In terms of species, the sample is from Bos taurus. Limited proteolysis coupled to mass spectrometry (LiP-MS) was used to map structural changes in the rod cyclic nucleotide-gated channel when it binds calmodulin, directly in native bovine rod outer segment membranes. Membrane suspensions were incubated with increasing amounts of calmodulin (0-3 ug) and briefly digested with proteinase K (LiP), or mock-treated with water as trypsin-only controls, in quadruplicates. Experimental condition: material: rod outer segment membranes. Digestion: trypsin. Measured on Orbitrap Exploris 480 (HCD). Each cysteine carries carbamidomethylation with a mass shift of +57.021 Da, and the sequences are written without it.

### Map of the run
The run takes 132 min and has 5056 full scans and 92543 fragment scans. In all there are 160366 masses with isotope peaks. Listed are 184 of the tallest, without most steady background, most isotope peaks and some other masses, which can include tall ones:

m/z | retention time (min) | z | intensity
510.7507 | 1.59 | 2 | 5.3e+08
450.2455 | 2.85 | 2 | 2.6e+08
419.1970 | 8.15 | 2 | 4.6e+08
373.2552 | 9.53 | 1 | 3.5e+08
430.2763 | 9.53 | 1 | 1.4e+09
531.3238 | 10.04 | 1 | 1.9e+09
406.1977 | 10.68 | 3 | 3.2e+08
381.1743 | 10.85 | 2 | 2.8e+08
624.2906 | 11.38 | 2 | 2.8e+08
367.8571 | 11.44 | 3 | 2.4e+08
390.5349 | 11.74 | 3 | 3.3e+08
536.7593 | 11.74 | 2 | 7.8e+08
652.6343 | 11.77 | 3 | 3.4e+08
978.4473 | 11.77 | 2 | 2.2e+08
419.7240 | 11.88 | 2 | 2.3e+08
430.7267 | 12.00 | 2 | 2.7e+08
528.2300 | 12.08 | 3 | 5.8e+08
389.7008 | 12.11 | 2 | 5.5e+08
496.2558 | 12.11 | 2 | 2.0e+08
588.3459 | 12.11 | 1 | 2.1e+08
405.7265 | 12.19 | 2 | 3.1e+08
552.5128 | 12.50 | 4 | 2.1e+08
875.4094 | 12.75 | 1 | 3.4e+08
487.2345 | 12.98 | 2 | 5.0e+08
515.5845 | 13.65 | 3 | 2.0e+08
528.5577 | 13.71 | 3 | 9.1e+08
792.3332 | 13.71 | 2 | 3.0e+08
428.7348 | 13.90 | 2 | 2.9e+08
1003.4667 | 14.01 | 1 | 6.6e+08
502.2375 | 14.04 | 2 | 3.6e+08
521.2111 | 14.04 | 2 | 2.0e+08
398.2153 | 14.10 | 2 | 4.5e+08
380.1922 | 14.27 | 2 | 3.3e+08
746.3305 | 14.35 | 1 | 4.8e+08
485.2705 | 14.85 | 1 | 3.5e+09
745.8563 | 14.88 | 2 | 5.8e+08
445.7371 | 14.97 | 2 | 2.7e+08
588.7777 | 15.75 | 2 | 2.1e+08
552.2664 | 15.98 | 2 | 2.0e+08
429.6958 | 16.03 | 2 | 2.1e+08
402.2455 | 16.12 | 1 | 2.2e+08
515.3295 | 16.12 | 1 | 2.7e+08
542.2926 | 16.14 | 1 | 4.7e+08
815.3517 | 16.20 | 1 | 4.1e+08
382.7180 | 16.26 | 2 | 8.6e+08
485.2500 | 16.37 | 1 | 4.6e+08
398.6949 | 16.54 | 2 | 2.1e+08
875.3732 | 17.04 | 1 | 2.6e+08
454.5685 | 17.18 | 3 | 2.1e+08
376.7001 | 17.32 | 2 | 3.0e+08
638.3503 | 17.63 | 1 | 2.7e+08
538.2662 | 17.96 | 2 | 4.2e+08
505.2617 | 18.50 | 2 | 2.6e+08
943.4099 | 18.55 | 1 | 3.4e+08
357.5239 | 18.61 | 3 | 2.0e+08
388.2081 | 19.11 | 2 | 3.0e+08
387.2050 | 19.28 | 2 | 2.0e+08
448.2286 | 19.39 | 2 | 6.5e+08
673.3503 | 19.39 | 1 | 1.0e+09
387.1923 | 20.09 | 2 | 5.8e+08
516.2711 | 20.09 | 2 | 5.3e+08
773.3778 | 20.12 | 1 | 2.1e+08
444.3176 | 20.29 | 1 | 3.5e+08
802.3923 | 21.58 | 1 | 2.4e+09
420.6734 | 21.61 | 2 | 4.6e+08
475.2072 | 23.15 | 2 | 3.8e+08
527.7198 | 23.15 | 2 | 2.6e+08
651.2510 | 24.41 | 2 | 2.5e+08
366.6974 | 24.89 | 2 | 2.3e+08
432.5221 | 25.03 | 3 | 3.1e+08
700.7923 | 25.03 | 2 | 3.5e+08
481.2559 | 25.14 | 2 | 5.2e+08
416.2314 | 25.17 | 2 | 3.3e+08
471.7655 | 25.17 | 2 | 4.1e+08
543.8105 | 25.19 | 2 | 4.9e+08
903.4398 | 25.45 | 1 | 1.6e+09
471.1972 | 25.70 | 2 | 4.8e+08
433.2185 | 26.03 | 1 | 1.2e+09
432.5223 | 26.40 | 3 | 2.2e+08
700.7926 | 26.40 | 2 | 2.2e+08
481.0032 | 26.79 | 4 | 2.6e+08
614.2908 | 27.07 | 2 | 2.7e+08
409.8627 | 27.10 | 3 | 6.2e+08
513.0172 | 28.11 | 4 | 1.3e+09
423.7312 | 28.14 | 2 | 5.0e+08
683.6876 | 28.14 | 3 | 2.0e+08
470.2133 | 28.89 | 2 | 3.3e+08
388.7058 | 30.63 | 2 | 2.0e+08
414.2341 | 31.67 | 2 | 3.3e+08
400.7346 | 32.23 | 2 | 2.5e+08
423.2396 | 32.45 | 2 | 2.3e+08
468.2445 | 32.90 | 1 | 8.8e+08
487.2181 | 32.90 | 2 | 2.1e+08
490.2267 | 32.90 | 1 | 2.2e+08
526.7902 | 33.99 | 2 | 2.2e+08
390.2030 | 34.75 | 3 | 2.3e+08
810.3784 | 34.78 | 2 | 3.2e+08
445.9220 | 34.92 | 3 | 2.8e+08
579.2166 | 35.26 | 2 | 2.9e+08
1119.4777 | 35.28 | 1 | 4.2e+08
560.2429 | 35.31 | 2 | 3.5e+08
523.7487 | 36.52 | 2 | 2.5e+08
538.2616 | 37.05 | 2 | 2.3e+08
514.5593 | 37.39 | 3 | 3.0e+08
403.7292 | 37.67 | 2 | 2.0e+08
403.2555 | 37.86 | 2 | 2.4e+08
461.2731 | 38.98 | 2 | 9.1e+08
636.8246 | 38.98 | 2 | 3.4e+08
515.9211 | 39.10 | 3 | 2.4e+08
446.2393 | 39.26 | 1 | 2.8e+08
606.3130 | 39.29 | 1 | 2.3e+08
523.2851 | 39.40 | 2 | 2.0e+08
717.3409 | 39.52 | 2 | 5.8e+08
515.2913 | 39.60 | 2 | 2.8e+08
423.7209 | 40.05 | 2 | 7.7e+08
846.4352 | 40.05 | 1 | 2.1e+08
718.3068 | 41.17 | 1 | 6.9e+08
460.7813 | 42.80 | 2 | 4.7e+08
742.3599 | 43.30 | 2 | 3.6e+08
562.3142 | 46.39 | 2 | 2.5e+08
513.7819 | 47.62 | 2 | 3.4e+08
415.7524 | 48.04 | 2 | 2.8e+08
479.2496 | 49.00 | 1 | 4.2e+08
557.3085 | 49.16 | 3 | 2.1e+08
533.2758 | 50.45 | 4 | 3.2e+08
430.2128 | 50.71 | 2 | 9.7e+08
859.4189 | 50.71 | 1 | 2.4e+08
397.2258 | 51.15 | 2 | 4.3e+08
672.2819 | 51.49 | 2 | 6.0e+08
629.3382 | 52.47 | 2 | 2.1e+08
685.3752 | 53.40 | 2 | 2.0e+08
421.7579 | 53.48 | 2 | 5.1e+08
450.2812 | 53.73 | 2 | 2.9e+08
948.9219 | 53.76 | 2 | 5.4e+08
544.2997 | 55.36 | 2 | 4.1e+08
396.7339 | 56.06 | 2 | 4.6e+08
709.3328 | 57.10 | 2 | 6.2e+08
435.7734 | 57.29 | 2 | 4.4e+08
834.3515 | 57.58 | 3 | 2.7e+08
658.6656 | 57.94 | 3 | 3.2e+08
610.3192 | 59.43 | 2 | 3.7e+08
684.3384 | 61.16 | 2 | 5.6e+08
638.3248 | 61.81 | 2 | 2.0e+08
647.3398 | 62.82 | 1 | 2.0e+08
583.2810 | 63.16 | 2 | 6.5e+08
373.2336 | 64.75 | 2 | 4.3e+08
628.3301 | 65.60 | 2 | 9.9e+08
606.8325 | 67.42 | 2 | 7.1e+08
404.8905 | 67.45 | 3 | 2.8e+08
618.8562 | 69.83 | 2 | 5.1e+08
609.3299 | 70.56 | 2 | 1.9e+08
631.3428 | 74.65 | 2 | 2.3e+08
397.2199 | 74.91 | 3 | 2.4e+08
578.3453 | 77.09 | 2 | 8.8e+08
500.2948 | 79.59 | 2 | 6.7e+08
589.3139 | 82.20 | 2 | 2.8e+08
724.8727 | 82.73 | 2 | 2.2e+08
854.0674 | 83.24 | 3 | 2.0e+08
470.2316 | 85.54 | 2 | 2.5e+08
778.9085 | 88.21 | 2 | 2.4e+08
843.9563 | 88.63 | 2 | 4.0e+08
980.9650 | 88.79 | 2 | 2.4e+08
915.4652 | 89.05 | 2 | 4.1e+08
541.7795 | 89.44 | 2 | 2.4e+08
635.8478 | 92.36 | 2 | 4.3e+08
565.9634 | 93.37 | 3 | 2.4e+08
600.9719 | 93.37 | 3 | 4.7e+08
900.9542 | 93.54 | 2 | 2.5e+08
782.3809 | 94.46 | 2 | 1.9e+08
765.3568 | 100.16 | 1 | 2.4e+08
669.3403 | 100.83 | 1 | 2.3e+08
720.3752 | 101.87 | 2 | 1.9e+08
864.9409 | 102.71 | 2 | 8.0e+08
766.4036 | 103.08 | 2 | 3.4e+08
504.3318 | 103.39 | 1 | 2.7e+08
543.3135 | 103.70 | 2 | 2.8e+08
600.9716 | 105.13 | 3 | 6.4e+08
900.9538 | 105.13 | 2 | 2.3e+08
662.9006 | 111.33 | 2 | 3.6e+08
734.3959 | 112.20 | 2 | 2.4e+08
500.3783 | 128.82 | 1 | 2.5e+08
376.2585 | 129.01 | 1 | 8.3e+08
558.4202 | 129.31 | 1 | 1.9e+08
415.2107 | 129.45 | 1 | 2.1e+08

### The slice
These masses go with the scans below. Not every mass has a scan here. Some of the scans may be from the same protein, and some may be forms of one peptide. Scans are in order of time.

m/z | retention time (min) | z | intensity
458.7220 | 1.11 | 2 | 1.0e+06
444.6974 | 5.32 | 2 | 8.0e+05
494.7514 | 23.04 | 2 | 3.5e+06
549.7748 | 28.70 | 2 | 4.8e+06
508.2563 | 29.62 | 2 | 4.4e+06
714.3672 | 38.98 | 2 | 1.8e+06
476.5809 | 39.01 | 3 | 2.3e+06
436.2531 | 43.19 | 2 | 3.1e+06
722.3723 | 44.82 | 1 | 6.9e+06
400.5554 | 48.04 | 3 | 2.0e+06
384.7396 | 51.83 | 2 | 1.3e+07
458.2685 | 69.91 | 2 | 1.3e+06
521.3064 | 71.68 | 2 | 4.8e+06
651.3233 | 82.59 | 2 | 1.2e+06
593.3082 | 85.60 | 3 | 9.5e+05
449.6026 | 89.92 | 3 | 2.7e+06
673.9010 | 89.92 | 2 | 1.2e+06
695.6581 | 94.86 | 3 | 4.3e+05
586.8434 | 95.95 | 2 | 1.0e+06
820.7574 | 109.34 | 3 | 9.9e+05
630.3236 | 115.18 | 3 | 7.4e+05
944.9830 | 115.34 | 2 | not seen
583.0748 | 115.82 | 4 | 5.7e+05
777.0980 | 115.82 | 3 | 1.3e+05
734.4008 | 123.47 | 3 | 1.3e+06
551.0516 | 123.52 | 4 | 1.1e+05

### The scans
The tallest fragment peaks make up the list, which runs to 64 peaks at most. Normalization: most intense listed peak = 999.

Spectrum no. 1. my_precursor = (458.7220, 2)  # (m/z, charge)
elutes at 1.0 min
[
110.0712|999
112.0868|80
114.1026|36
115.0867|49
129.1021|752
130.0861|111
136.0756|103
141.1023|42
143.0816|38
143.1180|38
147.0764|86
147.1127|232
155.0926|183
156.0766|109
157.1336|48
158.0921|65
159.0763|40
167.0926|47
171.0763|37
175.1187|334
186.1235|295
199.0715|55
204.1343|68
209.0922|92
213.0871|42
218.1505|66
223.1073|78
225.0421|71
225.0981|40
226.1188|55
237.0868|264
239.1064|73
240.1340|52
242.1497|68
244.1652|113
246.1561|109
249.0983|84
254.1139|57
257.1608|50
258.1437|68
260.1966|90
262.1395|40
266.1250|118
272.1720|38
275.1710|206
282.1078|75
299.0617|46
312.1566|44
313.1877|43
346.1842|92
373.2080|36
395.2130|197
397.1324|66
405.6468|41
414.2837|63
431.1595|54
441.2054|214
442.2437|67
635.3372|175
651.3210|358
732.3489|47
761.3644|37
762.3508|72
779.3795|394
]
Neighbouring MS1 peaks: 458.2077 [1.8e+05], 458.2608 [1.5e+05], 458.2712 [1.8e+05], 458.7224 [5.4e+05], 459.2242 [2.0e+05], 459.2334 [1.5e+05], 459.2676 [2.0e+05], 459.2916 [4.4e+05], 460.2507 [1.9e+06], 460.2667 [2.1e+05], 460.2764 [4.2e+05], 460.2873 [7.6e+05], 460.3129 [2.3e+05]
Putative IDs: unassigned

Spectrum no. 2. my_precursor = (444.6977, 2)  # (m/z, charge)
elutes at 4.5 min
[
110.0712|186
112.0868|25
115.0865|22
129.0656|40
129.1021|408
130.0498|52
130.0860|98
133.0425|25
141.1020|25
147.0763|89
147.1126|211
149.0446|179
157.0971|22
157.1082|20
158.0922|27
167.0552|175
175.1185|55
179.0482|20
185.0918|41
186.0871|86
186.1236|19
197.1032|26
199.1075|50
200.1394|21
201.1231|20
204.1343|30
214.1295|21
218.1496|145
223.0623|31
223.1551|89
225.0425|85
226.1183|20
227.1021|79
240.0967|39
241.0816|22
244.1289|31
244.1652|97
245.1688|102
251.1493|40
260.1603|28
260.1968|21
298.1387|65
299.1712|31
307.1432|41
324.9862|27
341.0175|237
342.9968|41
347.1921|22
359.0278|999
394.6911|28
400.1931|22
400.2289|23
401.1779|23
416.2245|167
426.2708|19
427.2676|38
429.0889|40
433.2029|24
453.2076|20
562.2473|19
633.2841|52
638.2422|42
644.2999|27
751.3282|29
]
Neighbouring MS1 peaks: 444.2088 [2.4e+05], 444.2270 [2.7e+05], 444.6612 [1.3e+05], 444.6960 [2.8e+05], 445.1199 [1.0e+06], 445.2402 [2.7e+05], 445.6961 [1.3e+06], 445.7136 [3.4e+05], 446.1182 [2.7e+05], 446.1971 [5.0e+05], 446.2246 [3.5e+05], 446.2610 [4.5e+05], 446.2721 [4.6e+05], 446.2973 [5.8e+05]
Putative IDs:
  HISDECK (65%)
Identified fragments: y1-H2O at 129.1021 | y1 at 147.1126 | imm H at 110.0712 | y1-NH3 at 130.0860 | a2 at 223.1551 | y5 at 638.2422 | y2 at 307.1432 | b2 at 251.1493 | y6 at 751.3282 | imm C(cam) at 133.0425 | b4 at 453.2076

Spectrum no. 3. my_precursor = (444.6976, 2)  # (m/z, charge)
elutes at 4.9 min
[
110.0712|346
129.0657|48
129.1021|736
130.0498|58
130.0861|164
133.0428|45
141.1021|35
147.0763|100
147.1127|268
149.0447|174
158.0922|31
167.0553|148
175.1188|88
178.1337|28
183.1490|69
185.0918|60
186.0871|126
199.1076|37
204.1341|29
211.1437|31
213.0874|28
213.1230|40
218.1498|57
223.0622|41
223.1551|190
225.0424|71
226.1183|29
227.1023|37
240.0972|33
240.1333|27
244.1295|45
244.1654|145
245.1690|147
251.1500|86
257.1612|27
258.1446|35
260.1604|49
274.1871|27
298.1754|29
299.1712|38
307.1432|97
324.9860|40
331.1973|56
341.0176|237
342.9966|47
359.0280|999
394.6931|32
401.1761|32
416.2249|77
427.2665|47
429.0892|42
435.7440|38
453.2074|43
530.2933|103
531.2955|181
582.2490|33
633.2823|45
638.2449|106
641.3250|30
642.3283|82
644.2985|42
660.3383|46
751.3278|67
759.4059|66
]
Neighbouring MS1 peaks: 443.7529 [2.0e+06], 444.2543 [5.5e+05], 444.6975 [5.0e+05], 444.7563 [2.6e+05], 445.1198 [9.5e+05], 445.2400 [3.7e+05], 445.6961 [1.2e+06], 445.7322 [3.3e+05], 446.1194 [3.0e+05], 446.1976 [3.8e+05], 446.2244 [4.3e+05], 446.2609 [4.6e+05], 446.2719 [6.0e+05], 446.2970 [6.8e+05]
Putative IDs:
  HISDECK (95%)
Identified fragments: y1-H2O at 129.1021 | imm H at 110.0712 | y1 at 147.1127 | a2 at 223.1551 | y1-NH3 at 130.0861 | y5 at 638.2449 | y2 at 307.1432 | b2 at 251.1500 | y6 at 751.3278 | imm C(cam) at 133.0428 | b4 at 453.2074 | b5 at 582.2490

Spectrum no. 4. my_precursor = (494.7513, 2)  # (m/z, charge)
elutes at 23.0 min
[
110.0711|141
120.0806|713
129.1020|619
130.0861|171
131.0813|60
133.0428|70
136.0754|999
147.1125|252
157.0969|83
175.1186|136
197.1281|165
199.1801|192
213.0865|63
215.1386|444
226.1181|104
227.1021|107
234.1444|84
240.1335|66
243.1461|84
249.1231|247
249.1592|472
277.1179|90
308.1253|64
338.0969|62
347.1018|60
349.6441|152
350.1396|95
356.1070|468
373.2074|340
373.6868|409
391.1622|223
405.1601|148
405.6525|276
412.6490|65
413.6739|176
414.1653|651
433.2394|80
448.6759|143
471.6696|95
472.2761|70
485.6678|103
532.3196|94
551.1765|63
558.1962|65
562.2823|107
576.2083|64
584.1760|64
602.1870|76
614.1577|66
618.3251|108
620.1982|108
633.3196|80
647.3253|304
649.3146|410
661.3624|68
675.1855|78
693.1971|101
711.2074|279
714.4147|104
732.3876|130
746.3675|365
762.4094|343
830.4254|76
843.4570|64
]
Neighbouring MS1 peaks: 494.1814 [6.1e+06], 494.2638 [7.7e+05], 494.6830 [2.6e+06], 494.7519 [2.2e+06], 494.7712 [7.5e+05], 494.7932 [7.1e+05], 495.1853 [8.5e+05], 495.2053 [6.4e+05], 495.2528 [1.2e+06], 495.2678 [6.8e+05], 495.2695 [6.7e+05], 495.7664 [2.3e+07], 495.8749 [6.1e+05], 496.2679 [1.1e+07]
Putative IDs:
  ELPSEAQSK (99%)
Identified fragments: y1-H2O at 129.1020 | a2 at 215.1386 | y6 at 649.3146 | y7²⁺ at 373.6868 | y7 at 746.3675 | y1 at 147.1125 | y1-NH3 at 130.0861 | y5 at 562.2823 | y2 at 234.1444 | y4 at 433.2394

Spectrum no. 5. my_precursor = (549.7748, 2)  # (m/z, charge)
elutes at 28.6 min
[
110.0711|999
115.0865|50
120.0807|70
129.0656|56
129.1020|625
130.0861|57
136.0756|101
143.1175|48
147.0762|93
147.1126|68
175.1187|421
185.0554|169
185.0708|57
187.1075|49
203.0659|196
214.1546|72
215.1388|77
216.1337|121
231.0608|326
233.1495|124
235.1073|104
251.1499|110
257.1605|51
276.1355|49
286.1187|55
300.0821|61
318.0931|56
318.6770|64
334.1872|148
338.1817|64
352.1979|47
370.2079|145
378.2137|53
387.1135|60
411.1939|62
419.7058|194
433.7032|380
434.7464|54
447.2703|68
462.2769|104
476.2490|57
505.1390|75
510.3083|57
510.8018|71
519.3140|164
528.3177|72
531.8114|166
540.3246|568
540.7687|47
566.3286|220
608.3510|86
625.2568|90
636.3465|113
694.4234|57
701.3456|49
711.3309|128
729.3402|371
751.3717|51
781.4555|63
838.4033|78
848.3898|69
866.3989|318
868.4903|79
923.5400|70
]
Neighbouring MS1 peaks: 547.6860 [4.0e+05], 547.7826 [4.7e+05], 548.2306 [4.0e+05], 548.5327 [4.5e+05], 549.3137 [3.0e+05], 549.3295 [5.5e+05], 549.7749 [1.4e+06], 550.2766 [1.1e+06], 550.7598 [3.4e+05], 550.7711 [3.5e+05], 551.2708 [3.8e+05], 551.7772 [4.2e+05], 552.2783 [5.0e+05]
Putative IDs:
  DDSSKPVHLT (99%)
Identified fragments: imm H at 110.0711 | b8²⁺ at 433.7032 | b7 at 729.3402 | b2 at 231.0608 | b8 at 866.3989 | y5 at 566.3286 | a2 at 203.0659 | PVH internal at 334.1872 | y3 at 370.2079 | b7-H2O at 711.3309 | y2 at 233.1495 | SK internal at 216.1337 | HL internal at 251.1499 | y8 at 868.4903 | a8 at 838.4033 | y2-H2O at 215.1388 | b8-H2O at 848.3898 | PVHL internal at 447.2703 | y7 at 781.4555 | b3-H2O at 300.0821 | b4-H2O at 387.1135 | y6 at 694.4234 | b3 at 318.0931 | y8²⁺ at 434.7464 | a7 at 701.3456 | parent-H2O²⁺ at 540.7687 | y3-H2O at 352.1979

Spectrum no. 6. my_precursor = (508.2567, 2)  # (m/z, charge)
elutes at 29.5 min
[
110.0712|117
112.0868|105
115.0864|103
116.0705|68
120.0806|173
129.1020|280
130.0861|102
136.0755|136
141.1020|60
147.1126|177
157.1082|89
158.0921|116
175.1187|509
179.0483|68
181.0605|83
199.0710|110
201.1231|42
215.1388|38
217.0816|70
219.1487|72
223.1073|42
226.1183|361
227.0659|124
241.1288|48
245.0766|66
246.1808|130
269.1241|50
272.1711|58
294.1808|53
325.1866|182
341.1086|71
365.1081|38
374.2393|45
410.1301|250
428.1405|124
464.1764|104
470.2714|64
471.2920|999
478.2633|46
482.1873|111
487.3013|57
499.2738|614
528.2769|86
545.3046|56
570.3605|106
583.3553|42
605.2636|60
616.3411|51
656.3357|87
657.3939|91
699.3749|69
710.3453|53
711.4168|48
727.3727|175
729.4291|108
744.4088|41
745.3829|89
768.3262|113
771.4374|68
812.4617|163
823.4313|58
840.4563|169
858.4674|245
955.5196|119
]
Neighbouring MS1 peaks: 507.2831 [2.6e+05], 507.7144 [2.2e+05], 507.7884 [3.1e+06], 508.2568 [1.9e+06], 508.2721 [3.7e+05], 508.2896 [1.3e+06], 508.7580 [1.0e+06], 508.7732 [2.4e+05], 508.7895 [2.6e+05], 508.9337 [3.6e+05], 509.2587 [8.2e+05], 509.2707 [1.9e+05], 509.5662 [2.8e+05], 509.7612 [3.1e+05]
Putative IDs:
  EDNSVPQVK (99%)
Identified fragments: y4 at 471.2920 | y1-H2O at 129.1020 | VPQ internal at 325.1866 | y1 at 147.1126 | y2 at 246.1808 | b4-H2O at 428.1405 | b2-H2O at 227.0659 | y5 at 570.3605 | y1-NH3 at 130.0861 | y6 at 657.3939 | b3-H2O at 341.1086 | a2 at 217.0816 | y7 at 771.4374 | b2 at 245.0766 | y3 at 374.2393

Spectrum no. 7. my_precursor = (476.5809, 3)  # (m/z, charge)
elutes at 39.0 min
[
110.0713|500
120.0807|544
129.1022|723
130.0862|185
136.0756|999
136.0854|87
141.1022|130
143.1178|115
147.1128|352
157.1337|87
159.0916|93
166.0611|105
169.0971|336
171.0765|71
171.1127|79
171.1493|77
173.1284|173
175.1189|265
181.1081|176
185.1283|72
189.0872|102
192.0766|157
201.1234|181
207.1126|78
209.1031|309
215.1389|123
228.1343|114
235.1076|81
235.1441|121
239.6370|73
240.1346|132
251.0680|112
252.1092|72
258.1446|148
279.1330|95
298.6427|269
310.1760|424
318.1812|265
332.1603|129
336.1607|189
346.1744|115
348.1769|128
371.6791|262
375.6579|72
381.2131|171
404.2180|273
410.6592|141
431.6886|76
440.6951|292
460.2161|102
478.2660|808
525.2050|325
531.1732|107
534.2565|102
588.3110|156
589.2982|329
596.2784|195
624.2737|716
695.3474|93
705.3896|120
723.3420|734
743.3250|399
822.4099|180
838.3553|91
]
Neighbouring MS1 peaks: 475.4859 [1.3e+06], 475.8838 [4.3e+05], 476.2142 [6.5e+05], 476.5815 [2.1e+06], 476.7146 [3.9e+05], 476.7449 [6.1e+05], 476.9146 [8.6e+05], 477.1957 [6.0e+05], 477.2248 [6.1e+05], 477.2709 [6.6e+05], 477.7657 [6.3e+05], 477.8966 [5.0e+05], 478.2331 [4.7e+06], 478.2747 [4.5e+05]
Putative IDs:
  SENHGVVVQPAYK (99%)
Identified fragments: imm Y at 136.0756 | y4 at 478.2660 | b7 at 723.3420 | y1-H2O at 129.1022 | b6 at 624.2737 | imm H at 110.0713 | y2 at 310.1760 | y1 at 147.1128 | PA internal at 169.0971 | y5-NH3 at 589.2982 | b5 at 525.2050 | a6 at 596.2784 | y1-NH3 at 130.0862 | b8 at 822.4099 | y3 at 381.2131 | PA-CO internal at 141.1022 | PAY internal at 332.1603 | y6 at 705.3896 | VQ internal at 228.1343 | QPAY internal at 460.2161 | a2 at 189.0872 | a7 at 695.3474 | AY internal at 235.1076 | AY-CO internal at 207.1126 | y4²⁺ at 239.6370 | NH internal at 252.1092

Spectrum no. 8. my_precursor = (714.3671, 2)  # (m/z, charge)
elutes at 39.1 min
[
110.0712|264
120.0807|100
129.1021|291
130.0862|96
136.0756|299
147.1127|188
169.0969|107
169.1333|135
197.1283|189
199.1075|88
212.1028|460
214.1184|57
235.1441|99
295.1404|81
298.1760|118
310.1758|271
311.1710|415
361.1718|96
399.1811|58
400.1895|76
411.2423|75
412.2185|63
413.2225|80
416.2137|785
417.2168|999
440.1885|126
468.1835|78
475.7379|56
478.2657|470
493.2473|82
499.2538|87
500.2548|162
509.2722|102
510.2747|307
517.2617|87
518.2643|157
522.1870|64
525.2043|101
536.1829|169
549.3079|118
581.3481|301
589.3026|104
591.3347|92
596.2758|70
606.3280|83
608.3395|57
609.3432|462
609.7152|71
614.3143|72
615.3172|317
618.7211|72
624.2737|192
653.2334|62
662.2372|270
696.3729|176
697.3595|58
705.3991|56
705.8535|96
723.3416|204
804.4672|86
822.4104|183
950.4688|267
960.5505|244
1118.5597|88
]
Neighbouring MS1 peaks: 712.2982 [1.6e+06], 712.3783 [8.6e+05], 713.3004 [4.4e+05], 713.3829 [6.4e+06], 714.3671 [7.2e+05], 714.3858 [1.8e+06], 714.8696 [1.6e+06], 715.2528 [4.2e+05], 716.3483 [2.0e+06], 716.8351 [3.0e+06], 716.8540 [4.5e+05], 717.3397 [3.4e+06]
The same neutral mass as scan 7, in a different charge state and at about the same time. Shared peaks include scan 7's b5, b6, b7, b8, y1, y2, y4 and y6.
Putative IDs:
  SENHGVVVQPAYK (99%)
Identified fragments: y4 at 478.2657 | imm Y at 136.0756 | y1-H2O at 129.1021 | y2 at 310.1758 | b9 at 950.4688 | imm H at 110.0712 | y9 at 960.5505 | b7 at 723.3416 | b6 at 624.2737 | y1 at 147.1127 | b8 at 822.4104 | a4 at 440.1885 | y10²⁺ at 549.3079 | y5-NH3 at 589.3026 | b5 at 525.2043 | parent-NH3²⁺ at 705.8535 | y1-NH3 at 130.0862 | b11 at 1118.5597 | y7 at 804.4672 | y5 at 606.3280 | b4 at 468.1835 | a6 at 596.2758 | b9²⁺ at 475.7379 | y6 at 705.3991

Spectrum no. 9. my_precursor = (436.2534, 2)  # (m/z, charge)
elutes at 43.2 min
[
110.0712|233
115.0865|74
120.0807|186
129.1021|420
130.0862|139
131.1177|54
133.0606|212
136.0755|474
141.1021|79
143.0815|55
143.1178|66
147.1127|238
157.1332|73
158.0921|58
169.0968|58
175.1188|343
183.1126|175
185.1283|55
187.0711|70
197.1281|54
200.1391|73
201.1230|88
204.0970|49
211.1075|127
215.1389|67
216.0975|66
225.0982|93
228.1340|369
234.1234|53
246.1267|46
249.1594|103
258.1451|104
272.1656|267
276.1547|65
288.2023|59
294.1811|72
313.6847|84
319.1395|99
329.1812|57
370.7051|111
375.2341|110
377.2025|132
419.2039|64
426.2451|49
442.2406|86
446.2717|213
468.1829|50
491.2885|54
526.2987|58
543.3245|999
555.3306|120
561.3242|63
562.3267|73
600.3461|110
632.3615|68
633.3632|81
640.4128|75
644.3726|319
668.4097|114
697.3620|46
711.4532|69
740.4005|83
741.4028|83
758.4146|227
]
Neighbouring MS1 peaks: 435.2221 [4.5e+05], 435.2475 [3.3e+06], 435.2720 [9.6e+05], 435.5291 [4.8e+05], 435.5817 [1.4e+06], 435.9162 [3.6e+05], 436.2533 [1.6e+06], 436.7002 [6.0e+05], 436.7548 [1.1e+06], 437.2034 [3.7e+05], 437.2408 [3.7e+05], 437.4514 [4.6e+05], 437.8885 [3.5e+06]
Putative IDs:
  LNTPASLR (99%)
Identified fragments: y5 at 543.3245 | b2 at 228.1340 | y1 at 175.1188 | y6 at 644.3726 | y5²⁺ at 272.1656 | y7 at 758.4146 | y4 at 446.2717 | SL-H2O internal at 183.1126 | b2-NH3 at 211.1075 | y7-H2O²⁺ at 370.7051 | y3 at 375.2341 | SL internal at 201.1230 | y6-H2O²⁺ at 313.6847 | y7-H2O at 740.4005 | PA-CO internal at 141.1021 | a2 at 200.1391 | NT internal at 216.0975 | y2 at 288.2023 | y1-NH3 at 158.0921 | PA internal at 169.0968 | y5-NH3 at 526.2987 | b3 at 329.1812

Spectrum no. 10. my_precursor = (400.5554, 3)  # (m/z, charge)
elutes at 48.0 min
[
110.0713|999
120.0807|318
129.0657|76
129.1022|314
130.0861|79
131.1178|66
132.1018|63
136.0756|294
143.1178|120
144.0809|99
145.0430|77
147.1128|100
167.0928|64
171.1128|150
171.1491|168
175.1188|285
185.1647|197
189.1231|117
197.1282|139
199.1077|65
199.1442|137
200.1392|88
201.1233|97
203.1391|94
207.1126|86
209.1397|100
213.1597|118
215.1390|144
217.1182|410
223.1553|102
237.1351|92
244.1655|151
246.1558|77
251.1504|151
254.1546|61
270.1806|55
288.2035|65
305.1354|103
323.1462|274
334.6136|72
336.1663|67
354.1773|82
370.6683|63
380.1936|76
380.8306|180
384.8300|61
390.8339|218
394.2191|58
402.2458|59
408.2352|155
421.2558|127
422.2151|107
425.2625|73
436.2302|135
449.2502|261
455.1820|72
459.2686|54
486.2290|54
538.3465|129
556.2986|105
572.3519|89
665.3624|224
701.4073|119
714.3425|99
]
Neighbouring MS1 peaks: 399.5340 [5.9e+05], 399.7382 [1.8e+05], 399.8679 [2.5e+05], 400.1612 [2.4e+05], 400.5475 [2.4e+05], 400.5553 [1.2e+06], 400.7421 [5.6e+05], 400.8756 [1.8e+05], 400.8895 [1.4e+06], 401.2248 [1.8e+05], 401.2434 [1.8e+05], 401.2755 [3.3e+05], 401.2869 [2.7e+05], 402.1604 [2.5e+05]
Putative IDs:
  LGQHVPTLHPT (99%)
Identified fragments: imm H at 110.0713 | y2 at 217.1182 | GQH internal at 323.1462 | y4-H2O at 449.2502 | y6 at 665.3624 | a4 at 408.2352 | b2 at 171.1128 | b4 at 436.2302 | a2 at 143.1178 | GQHV internal at 422.2151 | y3 at 354.1773 | y3-H2O at 336.1663 | y2-H2O at 199.1077

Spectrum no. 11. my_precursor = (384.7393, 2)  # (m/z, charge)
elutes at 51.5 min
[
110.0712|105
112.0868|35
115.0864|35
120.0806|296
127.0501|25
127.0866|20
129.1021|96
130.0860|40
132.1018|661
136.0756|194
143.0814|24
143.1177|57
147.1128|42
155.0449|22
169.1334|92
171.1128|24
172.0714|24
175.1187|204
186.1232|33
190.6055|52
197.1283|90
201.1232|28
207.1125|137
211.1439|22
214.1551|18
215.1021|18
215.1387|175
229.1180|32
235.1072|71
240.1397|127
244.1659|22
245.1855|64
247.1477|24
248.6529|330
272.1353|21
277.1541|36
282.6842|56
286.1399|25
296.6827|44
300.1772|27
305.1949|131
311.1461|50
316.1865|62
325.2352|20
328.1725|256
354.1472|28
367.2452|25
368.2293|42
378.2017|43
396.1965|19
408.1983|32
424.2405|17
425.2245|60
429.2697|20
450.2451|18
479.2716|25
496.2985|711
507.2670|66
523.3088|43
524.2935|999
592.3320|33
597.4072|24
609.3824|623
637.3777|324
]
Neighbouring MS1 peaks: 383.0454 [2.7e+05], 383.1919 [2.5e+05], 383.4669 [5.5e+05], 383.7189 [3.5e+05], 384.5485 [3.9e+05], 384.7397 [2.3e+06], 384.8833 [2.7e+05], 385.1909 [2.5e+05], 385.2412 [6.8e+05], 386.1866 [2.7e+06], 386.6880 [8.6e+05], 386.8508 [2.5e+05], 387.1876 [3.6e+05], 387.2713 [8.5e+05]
Putative IDs: no peptide assigned

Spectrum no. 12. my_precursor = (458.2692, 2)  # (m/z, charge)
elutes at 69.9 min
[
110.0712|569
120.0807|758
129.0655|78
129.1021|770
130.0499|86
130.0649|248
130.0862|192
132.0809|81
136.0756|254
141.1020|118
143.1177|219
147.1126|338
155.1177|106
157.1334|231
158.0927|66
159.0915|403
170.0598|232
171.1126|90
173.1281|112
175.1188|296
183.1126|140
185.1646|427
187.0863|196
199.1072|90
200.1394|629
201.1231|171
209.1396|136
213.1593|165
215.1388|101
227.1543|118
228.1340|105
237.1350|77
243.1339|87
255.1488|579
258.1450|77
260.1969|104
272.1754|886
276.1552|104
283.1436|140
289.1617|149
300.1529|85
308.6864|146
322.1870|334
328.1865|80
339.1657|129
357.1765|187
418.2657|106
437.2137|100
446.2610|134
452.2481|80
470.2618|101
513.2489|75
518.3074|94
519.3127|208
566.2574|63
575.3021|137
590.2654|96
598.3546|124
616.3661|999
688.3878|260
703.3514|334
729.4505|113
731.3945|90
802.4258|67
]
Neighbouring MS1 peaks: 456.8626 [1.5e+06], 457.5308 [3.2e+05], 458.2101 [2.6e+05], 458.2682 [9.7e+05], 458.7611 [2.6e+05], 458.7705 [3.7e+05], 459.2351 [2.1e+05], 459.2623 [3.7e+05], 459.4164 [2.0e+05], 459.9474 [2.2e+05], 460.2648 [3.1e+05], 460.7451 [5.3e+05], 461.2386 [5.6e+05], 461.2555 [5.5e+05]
Putative IDs:
  WLPTGTLK (99%)
Identified fragments: y6 at 616.3661 | a2 at 272.1754 | y1-H2O at 129.1021 | imm W at 159.0915 | y1 at 147.1126 | y5 at 519.3127 | y1-NH3 at 130.0862 | PTGT internal at 357.1765 | y4-NH3²⁺ at 201.1231 | y6²⁺ at 308.6864 | y6-H2O at 598.3546 | y7 at 729.4505 | y4 at 418.2657 | y2 at 260.1969 | PTGTL internal at 470.2618

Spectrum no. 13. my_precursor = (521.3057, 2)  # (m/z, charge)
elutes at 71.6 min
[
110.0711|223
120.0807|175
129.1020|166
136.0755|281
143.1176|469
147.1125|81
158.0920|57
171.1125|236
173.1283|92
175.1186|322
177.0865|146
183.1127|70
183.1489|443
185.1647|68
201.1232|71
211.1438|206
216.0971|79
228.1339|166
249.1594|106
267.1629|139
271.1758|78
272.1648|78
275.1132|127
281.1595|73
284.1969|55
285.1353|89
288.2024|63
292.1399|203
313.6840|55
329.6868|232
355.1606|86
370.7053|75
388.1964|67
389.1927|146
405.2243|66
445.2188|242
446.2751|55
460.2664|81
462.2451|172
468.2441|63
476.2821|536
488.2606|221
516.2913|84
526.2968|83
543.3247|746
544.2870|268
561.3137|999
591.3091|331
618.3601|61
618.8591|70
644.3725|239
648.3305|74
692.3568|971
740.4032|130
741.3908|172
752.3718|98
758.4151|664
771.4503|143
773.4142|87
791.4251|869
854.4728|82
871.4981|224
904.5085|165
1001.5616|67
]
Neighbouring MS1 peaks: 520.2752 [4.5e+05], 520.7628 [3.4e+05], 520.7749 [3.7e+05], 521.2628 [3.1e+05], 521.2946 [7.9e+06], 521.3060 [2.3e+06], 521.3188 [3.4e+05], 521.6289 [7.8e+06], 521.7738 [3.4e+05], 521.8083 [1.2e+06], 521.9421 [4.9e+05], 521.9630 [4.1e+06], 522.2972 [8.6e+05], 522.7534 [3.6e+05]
Against scan 9, this peptide measures about 170.10 Da heavier. The peaks in common include that scan's y1, y2, y4, y5, y5²⁺, y6 and y7.
Putative IDs:
  GLLNTPASLR (99%)
Identified fragments: y5 at 543.3247 | y7 at 758.4151 | a2 at 143.1176 | y1 at 175.1186 | y6 at 644.3725 | b2 at 171.1125 | y8 at 871.4981 | y7-NH3 at 741.3908 | y7-H2O at 740.4032 | y5-NH3 at 526.2968 | y8-NH3 at 854.4728 | y2-NH3 at 271.1758 | y5²⁺ at 272.1648 | y7-H2O²⁺ at 370.7053 | y2 at 288.2024 | y1-NH3 at 158.0920 | b3 at 284.1969 | y6-H2O²⁺ at 313.6840 | y4 at 446.2751

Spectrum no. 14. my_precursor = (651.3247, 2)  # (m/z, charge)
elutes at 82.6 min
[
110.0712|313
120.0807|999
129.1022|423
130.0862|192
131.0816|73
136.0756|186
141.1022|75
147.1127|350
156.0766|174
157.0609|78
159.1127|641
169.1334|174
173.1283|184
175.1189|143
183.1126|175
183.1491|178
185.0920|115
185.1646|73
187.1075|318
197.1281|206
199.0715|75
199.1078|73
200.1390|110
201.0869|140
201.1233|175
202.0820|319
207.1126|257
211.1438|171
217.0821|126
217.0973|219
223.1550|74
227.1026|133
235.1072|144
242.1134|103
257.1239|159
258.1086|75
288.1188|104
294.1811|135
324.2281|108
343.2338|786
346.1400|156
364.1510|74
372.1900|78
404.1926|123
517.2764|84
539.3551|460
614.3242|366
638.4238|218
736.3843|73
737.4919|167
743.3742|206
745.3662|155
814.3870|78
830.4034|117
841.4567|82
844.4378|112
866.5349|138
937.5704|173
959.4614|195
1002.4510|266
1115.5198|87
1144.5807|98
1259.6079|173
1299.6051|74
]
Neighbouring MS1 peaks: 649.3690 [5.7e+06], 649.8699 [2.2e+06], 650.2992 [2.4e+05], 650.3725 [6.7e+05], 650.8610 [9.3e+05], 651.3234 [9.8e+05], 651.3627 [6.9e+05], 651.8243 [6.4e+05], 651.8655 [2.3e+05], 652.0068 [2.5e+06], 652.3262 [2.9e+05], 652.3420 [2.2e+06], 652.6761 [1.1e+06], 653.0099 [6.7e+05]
Putative IDs:
  SVIGDSPELFTH (99%)
Identified fragments: imm F at 120.0807 | a2 at 159.1127 | b2 at 187.1075 | imm H at 110.0712 | y9 at 1002.4510 | y6 at 743.3742 | y1 at 156.0766 | y2 at 257.1239 | y3 at 404.1926 | y7 at 830.4034 | y4 at 517.2764 | y6²⁺ at 372.1900

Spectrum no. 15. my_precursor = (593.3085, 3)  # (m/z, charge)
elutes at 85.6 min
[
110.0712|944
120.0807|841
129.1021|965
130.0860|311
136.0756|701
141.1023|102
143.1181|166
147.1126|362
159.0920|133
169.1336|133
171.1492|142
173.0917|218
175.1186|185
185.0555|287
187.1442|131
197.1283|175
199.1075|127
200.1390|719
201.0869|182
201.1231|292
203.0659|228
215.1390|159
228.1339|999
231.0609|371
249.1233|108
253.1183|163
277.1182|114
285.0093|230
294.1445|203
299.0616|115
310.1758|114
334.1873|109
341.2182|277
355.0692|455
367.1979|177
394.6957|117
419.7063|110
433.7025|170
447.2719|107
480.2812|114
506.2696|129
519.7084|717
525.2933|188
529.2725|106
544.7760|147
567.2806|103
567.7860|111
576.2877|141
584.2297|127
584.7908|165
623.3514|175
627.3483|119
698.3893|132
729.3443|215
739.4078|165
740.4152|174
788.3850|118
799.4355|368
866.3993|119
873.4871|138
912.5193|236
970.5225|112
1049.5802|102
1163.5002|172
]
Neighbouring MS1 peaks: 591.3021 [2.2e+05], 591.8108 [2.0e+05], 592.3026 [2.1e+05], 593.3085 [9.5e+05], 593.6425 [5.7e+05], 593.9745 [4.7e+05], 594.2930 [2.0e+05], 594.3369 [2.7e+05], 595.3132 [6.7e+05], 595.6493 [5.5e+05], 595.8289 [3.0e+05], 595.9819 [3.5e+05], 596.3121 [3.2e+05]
Against scan 5, the neutral mass is about 679.37 Da heavier. The peaks in common include scan 5's b2, b7, b8 and b8²⁺. Shifted by that mass: that scan's y2 to 912.5193 (y8 here), y3 to 1049.5802 (y9 here).
Putative IDs:
  DDSSKPVHLTAFLGYK (99%)
Identified fragments: y1-H2O at 129.1021 | imm H at 110.0712 | imm F at 120.0807 | imm Y at 136.0756 | b2 at 231.0609 | y7 at 799.4355 | y1 at 147.1126 | y1-NH3 at 130.0860 | y8 at 912.5193 | a2 at 203.0659 | TA internal at 173.0917 | b7 at 729.3443 | y9²⁺ at 525.2933 | y3 at 367.1979 | y11²⁺ at 623.3514 | PV internal at 197.1283 | b8²⁺ at 433.7025 | LT internal at 215.1390 | b11²⁺ at 576.2877 | PV-CO internal at 169.1336 | y6 at 698.3893 | LT-CO internal at 187.1442 | b8 at 866.3993 | y5 at 627.3483 | y2 at 310.1758 | y4 at 480.2812 | b11-H2O²⁺ isotope at 567.7860 | PVH internal at 334.1873 | PVHL internal at 447.2719 | b11-H2O²⁺ at 567.2806 | y9 at 1049.5802

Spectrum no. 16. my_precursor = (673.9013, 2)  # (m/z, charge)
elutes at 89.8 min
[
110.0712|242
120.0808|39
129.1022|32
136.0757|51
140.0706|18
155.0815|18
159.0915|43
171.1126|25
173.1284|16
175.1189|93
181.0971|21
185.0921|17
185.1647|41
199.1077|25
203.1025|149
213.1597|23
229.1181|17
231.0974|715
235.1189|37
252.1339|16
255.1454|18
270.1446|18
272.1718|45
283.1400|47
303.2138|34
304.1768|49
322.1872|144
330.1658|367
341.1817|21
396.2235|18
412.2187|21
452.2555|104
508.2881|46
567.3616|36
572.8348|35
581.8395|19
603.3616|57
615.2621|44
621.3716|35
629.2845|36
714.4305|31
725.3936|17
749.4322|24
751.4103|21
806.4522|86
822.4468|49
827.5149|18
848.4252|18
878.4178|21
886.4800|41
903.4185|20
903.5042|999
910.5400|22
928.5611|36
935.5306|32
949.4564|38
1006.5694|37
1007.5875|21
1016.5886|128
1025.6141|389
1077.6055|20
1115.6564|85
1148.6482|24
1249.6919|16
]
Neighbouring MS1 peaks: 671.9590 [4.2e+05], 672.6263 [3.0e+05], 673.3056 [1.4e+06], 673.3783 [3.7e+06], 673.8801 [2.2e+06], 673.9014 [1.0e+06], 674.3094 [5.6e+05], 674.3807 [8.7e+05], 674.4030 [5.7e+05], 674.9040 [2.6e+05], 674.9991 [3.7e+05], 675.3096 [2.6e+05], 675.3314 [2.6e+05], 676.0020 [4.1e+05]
Putative IDs:
  ALHPTIFPVVPR (99%)
Identified fragments: y9 at 1025.6141 | imm H at 110.0712 | b3 at 322.1872 | y1 at 175.1189 | b3-H2O at 304.1768 | y2 at 272.1718 | imm F at 120.0808 | y5 at 567.3616 | y8 at 928.5611 | y10-H2O²⁺ at 572.8348 | y6 at 714.4305 | y10²⁺ at 581.8395 | y7 at 827.5149 | y2-NH3 at 255.1454
Further peaks fit a co-eluting peptide: TEVLPGQLGYLR, charge 2, m/z 673.38; its peaks: b2 at 231.0974 | b3 at 330.1658 | y4 at 508.2881 | y5 at 621.3716 | y6 at 749.4322 | y7 at 806.4522 | y8 at 903.5042 | y9 at 1016.5886 | y10 at 1115.6564

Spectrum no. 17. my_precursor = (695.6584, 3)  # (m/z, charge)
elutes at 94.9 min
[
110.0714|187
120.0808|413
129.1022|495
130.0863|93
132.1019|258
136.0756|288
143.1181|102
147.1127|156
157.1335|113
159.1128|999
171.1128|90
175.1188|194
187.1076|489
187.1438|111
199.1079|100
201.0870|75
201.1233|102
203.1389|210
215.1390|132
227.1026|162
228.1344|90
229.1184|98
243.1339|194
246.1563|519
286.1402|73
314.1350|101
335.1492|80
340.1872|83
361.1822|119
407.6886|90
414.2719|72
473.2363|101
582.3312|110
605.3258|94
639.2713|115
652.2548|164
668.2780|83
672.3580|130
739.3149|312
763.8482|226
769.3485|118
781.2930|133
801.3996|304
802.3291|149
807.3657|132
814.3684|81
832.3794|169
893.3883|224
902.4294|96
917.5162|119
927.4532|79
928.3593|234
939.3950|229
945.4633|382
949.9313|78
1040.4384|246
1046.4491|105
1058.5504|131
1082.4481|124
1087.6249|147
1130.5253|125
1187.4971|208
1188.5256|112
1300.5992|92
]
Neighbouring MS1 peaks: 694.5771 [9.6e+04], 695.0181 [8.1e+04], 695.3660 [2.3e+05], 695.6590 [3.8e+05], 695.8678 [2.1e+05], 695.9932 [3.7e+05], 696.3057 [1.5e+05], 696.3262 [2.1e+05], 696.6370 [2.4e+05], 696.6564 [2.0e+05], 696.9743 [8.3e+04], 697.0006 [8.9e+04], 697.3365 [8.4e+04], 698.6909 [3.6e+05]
Against scan 14, the neutral mass is about 783.32 Da heavier. The peaks in common include that scan's b2. Moved by the same mass, divided by the ion's charge: that scan's y1 to 939.3950 (y7 here), y2 to 1040.4384 (y8 here), y4 to 1300.5992 (y10 here), y6²⁺ to 763.8482 (y12²⁺ here).
Putative IDs:
  SVIGDSPELFTHYYDDAR (99%)
Identified fragments: a2 at 159.1128 | y2 at 246.1563 | b2 at 187.1076 | imm F at 120.0808 | imm Y at 136.0756 | y8 at 1040.4384 | y7 at 939.3950 | y12²⁺ at 763.8482 | y15²⁺ at 893.3883 | EL internal at 243.1339 | y1 at 175.1188 | imm H at 110.0714 | PE internal at 227.1026 | y6 at 802.3291 | y13²⁺ at 807.3657 | EL-CO internal at 215.1390 | y3 at 361.1822 | y5 at 639.2713 | IG-CO internal at 143.1181 | SPE internal at 314.1350 | PE-CO internal at 199.1079 | y10 at 1300.5992 | IG internal at 171.1128 | PEL internal at 340.1872 | y16²⁺ at 949.9313 | IGD internal at 286.1402

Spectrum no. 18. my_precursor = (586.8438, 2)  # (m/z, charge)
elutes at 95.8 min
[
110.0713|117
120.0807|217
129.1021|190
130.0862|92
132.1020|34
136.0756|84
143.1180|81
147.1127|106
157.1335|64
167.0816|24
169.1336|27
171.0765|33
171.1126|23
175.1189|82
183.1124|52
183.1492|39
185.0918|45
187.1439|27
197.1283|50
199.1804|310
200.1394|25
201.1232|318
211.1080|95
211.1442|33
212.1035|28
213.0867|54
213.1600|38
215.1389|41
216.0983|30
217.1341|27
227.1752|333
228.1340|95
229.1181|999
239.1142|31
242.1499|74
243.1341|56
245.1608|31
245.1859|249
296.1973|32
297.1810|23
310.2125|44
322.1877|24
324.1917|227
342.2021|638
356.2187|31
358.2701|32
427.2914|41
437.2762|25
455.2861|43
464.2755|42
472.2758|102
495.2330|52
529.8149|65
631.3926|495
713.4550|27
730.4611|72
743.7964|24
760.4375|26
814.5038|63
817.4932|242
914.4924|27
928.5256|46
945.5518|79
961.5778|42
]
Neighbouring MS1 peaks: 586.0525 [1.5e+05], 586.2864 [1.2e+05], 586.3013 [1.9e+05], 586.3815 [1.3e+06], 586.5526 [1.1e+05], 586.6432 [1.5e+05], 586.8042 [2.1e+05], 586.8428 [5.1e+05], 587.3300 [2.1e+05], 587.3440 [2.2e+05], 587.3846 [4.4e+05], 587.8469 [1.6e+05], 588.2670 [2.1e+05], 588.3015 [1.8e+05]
Putative IDs:
  GGLQSVPIVFR (99%)
Identified fragments: y5 at 631.3926 | y7 at 817.4932 | imm F at 120.0807 | b3 at 228.1340 | y1 at 175.1189 | y8 at 945.5518 | y6 at 730.4611 | y8-NH3 at 928.5256 | VPI internal at 310.2125 | y8-H2O²⁺ at 464.2755 | a3 at 200.1394 | y2 at 322.1877

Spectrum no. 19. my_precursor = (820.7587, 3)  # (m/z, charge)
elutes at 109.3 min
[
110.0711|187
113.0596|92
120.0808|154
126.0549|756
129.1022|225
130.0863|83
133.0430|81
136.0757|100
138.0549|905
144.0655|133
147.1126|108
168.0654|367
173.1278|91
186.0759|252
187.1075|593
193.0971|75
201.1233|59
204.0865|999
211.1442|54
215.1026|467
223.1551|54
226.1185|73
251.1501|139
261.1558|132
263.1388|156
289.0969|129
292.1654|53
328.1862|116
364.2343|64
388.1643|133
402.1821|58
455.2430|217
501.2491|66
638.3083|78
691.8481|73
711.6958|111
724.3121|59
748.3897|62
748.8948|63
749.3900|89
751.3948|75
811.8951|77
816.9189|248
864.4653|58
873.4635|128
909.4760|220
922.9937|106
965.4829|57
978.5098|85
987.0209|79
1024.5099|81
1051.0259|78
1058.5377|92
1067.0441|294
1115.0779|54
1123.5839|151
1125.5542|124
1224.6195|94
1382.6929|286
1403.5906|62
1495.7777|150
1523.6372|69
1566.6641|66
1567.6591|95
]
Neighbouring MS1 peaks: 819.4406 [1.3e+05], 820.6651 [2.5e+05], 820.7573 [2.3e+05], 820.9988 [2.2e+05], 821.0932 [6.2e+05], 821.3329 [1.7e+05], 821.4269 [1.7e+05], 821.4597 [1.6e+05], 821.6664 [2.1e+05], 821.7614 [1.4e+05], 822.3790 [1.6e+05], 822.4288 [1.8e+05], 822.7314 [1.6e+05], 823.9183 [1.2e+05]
Putative IDs:
  DVICQVLHLGTVTDYRETVNK (99%)
Identified fragments: a2 at 187.1075 | b2 at 215.1026 | y18²⁺ at 1067.0441 | y12 at 1382.6929 | y14²⁺ at 816.9189 | y1-H2O at 129.1022 | y7 at 909.4760 | y7²⁺ at 455.2430 | imm H at 110.0711 | y19²⁺ at 1123.5839 | y13 at 1495.7777 | LH internal at 251.1501 | CQV internal at 388.1643 | y2 at 261.1558 | CQ internal at 289.0969 | y15²⁺ at 873.4635 | y9 at 1125.5542 | b3 at 328.1862 | y18³⁺ at 711.6958 | y1 at 147.1126 | y16²⁺ at 922.9937 | imm Y at 136.0757 | y10 at 1224.6195 | y18-NH3²⁺ at 1058.5377 | TV-CO internal at 173.1278 | y19³⁺ at 749.3900 | y17-NH3²⁺ at 978.5098 | y1-NH3 at 130.0863 | y8 at 1024.5099 | imm C(cam) at 133.0430 | y17²⁺ at 987.0209 | b18²⁺ at 1051.0259 | y12²⁺ at 691.8481 | VICQ internal at 501.2491 | LHL internal at 364.2343 | y13²⁺ isotope at 748.8948 | y13²⁺ at 748.3897 | TV internal at 201.1233 | ICQ internal at 402.1821 | y15-H2O²⁺ at 864.4653 | b8 at 965.4829 | LH-CO internal at 223.1551 | y19-NH3²⁺ at 1115.0779

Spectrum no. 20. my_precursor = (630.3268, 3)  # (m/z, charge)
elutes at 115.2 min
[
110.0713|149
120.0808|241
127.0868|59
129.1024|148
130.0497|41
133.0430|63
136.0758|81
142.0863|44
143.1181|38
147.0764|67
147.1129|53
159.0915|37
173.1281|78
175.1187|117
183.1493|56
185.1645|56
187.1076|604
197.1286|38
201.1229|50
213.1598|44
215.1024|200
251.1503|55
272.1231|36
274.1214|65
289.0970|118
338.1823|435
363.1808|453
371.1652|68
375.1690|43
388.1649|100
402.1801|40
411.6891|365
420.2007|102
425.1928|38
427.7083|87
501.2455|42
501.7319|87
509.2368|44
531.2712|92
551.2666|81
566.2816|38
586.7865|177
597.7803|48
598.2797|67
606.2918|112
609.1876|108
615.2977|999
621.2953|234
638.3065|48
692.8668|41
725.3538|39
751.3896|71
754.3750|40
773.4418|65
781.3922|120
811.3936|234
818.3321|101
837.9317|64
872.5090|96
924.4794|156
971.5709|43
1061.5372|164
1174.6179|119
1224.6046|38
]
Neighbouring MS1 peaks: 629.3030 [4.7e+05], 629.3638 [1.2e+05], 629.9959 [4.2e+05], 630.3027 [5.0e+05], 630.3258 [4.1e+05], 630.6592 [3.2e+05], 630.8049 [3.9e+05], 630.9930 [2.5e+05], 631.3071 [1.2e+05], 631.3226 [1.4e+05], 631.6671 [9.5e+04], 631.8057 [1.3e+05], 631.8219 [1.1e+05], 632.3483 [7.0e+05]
Against scan 19, this peptide measures about 571.30 Da lighter. The peaks in common include that scan's b2. Moved by the same mass, divided by the ion's charge: that scan's y7 to 338.1823 (y2 here), y12 to 811.3936 (y7 here), y13 to 924.4794 (y8 here), y14²⁺ to 531.2712 (y9²⁺ here), y18²⁺ to 781.3922 (y13²⁺ here).
Putative IDs:
  DVICQVLHLGTVTDYR (99%)
Identified fragments: a2 at 187.1076 | y2 at 338.1823 | y7 at 811.3936 | b2 at 215.1024 | y9 at 1061.5372 | y8 at 924.4794 | imm H at 110.0713 | y13²⁺ at 781.3922 | y10 at 1174.6179 | y1 at 175.1187 | CQV internal at 388.1649 | y9²⁺ at 531.2712 | imm Y at 136.0758 | y14²⁺ at 837.9317 | imm C(cam) at 133.0430 | VICQ internal at 501.2455 | y12-NH3²⁺ at 692.8668 | ICQ internal at 402.1801 | y6 at 754.3750
Further peaks fit a co-eluting peptide: M(ox)QVNAEEVVVGDLVEIK, charge 3, m/z 630.00; its peaks: y1 at 147.1129 | b3 at 375.1690 | y7 at 773.4418 | b7 at 818.3321 | y8 at 872.5090 | y9 at 971.5709

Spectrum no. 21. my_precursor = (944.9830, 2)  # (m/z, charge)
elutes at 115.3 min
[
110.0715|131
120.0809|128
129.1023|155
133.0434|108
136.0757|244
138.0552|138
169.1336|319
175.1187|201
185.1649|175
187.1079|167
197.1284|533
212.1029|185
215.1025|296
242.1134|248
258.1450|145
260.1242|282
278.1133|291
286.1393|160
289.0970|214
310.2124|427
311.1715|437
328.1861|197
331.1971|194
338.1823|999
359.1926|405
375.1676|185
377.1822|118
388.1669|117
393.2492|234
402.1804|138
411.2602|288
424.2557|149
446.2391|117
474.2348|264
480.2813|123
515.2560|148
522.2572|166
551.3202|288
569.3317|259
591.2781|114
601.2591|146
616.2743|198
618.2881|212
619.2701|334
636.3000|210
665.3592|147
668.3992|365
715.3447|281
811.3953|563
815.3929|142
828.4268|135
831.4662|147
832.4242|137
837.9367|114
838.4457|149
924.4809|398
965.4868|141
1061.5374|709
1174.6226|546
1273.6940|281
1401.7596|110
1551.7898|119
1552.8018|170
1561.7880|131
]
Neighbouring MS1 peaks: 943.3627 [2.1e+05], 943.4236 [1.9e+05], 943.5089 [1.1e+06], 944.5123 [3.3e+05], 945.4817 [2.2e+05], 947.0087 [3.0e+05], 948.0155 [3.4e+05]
The same neutral mass as scan 20, in a different charge state and at about the same time. Recurring here: scan 20's b2, y1, y2, y7, y8, y9, y10 and y14²⁺.
Putative IDs:
  DVICQVLHLGTVTDYR (99%)
Identified fragments: y2 at 338.1823 | y9 at 1061.5374 | y7 at 811.3953 | y10 at 1174.6226 | GTVT internal at 359.1926 | y8 at 924.4809 | b2 at 215.1025 | y11 at 1273.6940 | b6 at 715.3447 | imm Y at 136.0757 | CQ internal at 289.0970 | y5-NH3 at 636.3000 | y1 at 175.1187 | b5 at 616.2743 | b3 at 328.1861 | b14 isotope at 1552.8018 | a2 at 187.1079 | y14²⁺ isotope at 838.4457 | GTV internal at 258.1450 | b8 at 965.4868 | ICQ internal at 402.1804 | b7 at 828.4268 | imm H at 110.0715 | y13 at 1561.7880 | b14 at 1551.7898 | CQV internal at 388.1669 | y14²⁺ at 837.9367 | y12 at 1401.7596 | imm C(cam) at 133.0434

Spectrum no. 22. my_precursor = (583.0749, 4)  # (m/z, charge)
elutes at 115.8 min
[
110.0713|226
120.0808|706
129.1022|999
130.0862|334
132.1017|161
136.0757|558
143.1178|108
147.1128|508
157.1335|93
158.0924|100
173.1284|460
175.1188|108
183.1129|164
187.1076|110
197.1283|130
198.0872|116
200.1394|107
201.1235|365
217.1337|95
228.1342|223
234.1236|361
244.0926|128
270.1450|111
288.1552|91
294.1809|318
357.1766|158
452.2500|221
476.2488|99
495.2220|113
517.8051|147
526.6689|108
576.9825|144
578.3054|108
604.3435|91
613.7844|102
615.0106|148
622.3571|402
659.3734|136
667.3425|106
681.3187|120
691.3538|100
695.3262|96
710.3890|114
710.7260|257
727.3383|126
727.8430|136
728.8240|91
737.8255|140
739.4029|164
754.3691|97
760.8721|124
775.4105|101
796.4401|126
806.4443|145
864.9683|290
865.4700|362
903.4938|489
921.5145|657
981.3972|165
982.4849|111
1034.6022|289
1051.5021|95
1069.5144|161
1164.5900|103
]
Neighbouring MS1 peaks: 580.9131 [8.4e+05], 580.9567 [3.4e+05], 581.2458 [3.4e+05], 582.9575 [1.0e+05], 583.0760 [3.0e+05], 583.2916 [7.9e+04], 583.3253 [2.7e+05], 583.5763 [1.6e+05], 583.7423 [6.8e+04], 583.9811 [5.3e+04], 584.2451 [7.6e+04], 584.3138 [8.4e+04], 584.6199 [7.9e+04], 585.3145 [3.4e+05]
Putative IDs:
  LSSSIIHEIDSILGNKPYSKK (90%)
Identified fragments: y1-H2O at 129.1022 | y8 at 921.5145 | imm Y at 136.0757 | y1 at 147.1128 | a2 at 173.1284 | y5 at 622.3571 | b2 at 201.1235 | y15²⁺ isotope at 865.4700 | y1-NH3 at 130.0862 | y15²⁺ at 864.9683 | y9 at 1034.6022 | y19³⁺ isotope at 710.7260 | imm H at 110.0713 | b2-H2O at 183.1129 | y20³⁺ at 739.4029 | b4-H2O at 357.1766 | y9²⁺ at 517.8051 | y15³⁺ at 576.9825 | y14²⁺ at 796.4401 | y19³⁺ at 710.3890 | HEID internal at 495.2220 | b3-H2O at 270.1450 | b11-H2O at 1164.5900 | KPYS internal at 476.2488 | y5-H2O at 604.3435 | b3 at 288.1552

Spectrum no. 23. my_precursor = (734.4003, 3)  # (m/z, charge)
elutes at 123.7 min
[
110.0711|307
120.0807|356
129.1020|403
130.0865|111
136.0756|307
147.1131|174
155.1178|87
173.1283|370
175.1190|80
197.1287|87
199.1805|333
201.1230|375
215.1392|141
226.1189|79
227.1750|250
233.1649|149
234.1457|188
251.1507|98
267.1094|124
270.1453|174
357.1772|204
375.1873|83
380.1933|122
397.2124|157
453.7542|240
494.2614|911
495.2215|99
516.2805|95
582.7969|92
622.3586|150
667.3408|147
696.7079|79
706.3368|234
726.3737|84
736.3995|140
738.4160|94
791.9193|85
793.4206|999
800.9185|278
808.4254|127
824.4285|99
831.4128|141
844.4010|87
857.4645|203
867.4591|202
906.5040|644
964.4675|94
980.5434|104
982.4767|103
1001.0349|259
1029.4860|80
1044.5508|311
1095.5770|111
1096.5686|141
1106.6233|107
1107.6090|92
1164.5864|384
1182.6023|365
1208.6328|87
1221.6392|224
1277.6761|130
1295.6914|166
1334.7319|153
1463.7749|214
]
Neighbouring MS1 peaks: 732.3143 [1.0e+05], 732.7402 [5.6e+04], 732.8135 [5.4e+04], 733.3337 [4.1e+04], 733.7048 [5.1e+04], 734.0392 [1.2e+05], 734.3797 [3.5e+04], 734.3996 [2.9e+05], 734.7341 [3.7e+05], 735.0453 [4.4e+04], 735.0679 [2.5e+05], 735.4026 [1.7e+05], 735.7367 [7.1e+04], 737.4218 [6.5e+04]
Compared with scan 22, the neutral mass is about 128.09 Da lighter. Shared peaks include scan 22's b2 and y1. Moved by the same mass, divided by the ion's charge: scan 22's y5 to 494.2614 (y4 here), y8 to 793.4206 (y7 here), y9 to 906.5040 (y8 here), y9²⁺ to 453.7542 (y8²⁺ here), y15²⁺ to 800.9185 (y14²⁺ here).
Putative IDs:
  LSSSIIHEIDSILGNKPYSK (99%)
Identified fragments: y7 at 793.4206 | y4 at 494.2614 | y8 at 906.5040 | y1-H2O at 129.1020 | b11-H2O at 1164.5864 | b2 at 201.1230 | a2 at 173.1283 | b11 at 1182.6023 | II-CO internal at 199.1805 | y19²⁺ at 1044.5508 | imm Y at 136.0756 | imm H at 110.0711 | y14²⁺ at 800.9185 | y18²⁺ at 1001.0349 | II internal at 227.1750 | y8²⁺ at 453.7542 | y11 at 1221.6392 | y13 at 1463.7749 | b4-H2O at 357.1772 | y15²⁺ at 857.4645 | b8 at 867.4591 | y2 at 234.1457 | y1 at 147.1131 | b3-H2O at 270.1453 | b12 at 1295.6914 | y3 at 397.2124 | y12 at 1334.7319 | y5 at 622.3586 | y6 at 736.3995 | b12-H2O at 1277.6761 | HE internal at 267.1094 | IHE internal at 380.1933 | y1-NH3 at 130.0865 | b10 at 1095.5770 | y10 at 1106.6233 | b9 at 980.5434 | HEID internal at 495.2215 | IH internal at 251.1507 | b7 at 738.4160 | b11-H2O²⁺ at 582.7969 | y14-H2O²⁺ at 791.9193 | b4 at 375.1873 | y19³⁺ at 696.7079

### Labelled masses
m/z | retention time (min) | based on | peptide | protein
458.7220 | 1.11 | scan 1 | unlabelled | -
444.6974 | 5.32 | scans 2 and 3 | HISDECK | RPL3
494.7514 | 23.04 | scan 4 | ELPSEAQSK | PDHB
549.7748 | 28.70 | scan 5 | DDSSKPVHLT | RPL3
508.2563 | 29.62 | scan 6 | EDNSVPQVK | PDHB
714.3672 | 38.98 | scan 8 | SENHGVVVQPAYK | CD200
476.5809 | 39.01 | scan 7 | SENHGVVVQPAYK | CD200
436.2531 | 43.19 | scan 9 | LNTPASLR | CD200
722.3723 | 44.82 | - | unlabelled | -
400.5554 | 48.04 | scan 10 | LGQHVPTLHPT | SAR1A (or a close relative)
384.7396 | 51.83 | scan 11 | unlabelled | -
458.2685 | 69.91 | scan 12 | WLPTGTLK | ACSL6
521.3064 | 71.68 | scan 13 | GLLNTPASLR | CD200
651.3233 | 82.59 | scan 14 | SVIGDSPELFTH | ACSL6
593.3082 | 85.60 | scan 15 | DDSSKPVHLTAFLGYK | RPL3
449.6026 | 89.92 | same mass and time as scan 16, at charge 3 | ALHPTIFPVVPR | ACSL6
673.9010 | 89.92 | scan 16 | ALHPTIFPVVPR | ACSL6
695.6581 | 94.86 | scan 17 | SVIGDSPELFTHYYDDAR | ACSL6
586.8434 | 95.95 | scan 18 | GGLQSVPIVFR | PDHB
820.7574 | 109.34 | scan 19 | DVICQVLHLGTVTDYRETVNK | CD200
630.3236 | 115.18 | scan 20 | DVICQVLHLGTVTDYR | CD200
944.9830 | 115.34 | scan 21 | DVICQVLHLGTVTDYR | CD200
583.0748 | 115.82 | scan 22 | LSSSIIHEIDSILGNKPYSKK | KCNAB2
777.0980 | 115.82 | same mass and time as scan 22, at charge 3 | LSSSIIHEIDSILGNKPYSKK | KCNAB2
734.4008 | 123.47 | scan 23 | LSSSIIHEIDSILGNKPYSK | KCNAB2
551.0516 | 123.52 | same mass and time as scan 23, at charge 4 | LSSSIIHEIDSILGNKPYSK | KCNAB2

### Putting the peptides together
- Scans 3, 5 and 15: 3 peptides of Large ribosomal subunit protein uL3 (RPL3, P39872). These scans cover residues 35-50 and 109-115 of its 403 residues. Scan 2 may belong here too.
- Scans 4, 6 and 18: 3 peptides of Pyruvate dehydrogenase E1 component subunit beta, mitochondrial (PDHB, P11966). These scans cover residues 135-145, 211-219 and 339-347 of its 359 residues.
- Scans 7, 8, 9, 13, 19, 20 and 21: 5 peptides of CD200 molecule (CD200, F6RWN3). These scans cover residues 39-48, 77-89 and 209-229 of its 323 residues.
- Scans 12, 14, 16 and 17: 4 peptides of Long-chain-fatty-acid--CoA ligase (ACSL6, A0A3Q1ME91). These scans cover residues 95-112, 379-390 and 566-573 of its 719 residues.
- Scans 22 and 23: 2 peptides of Voltage-gated potassium channel subunit beta-2 (KCNAB2, Q27955). These scans cover residues 343-363 of its 367 residues.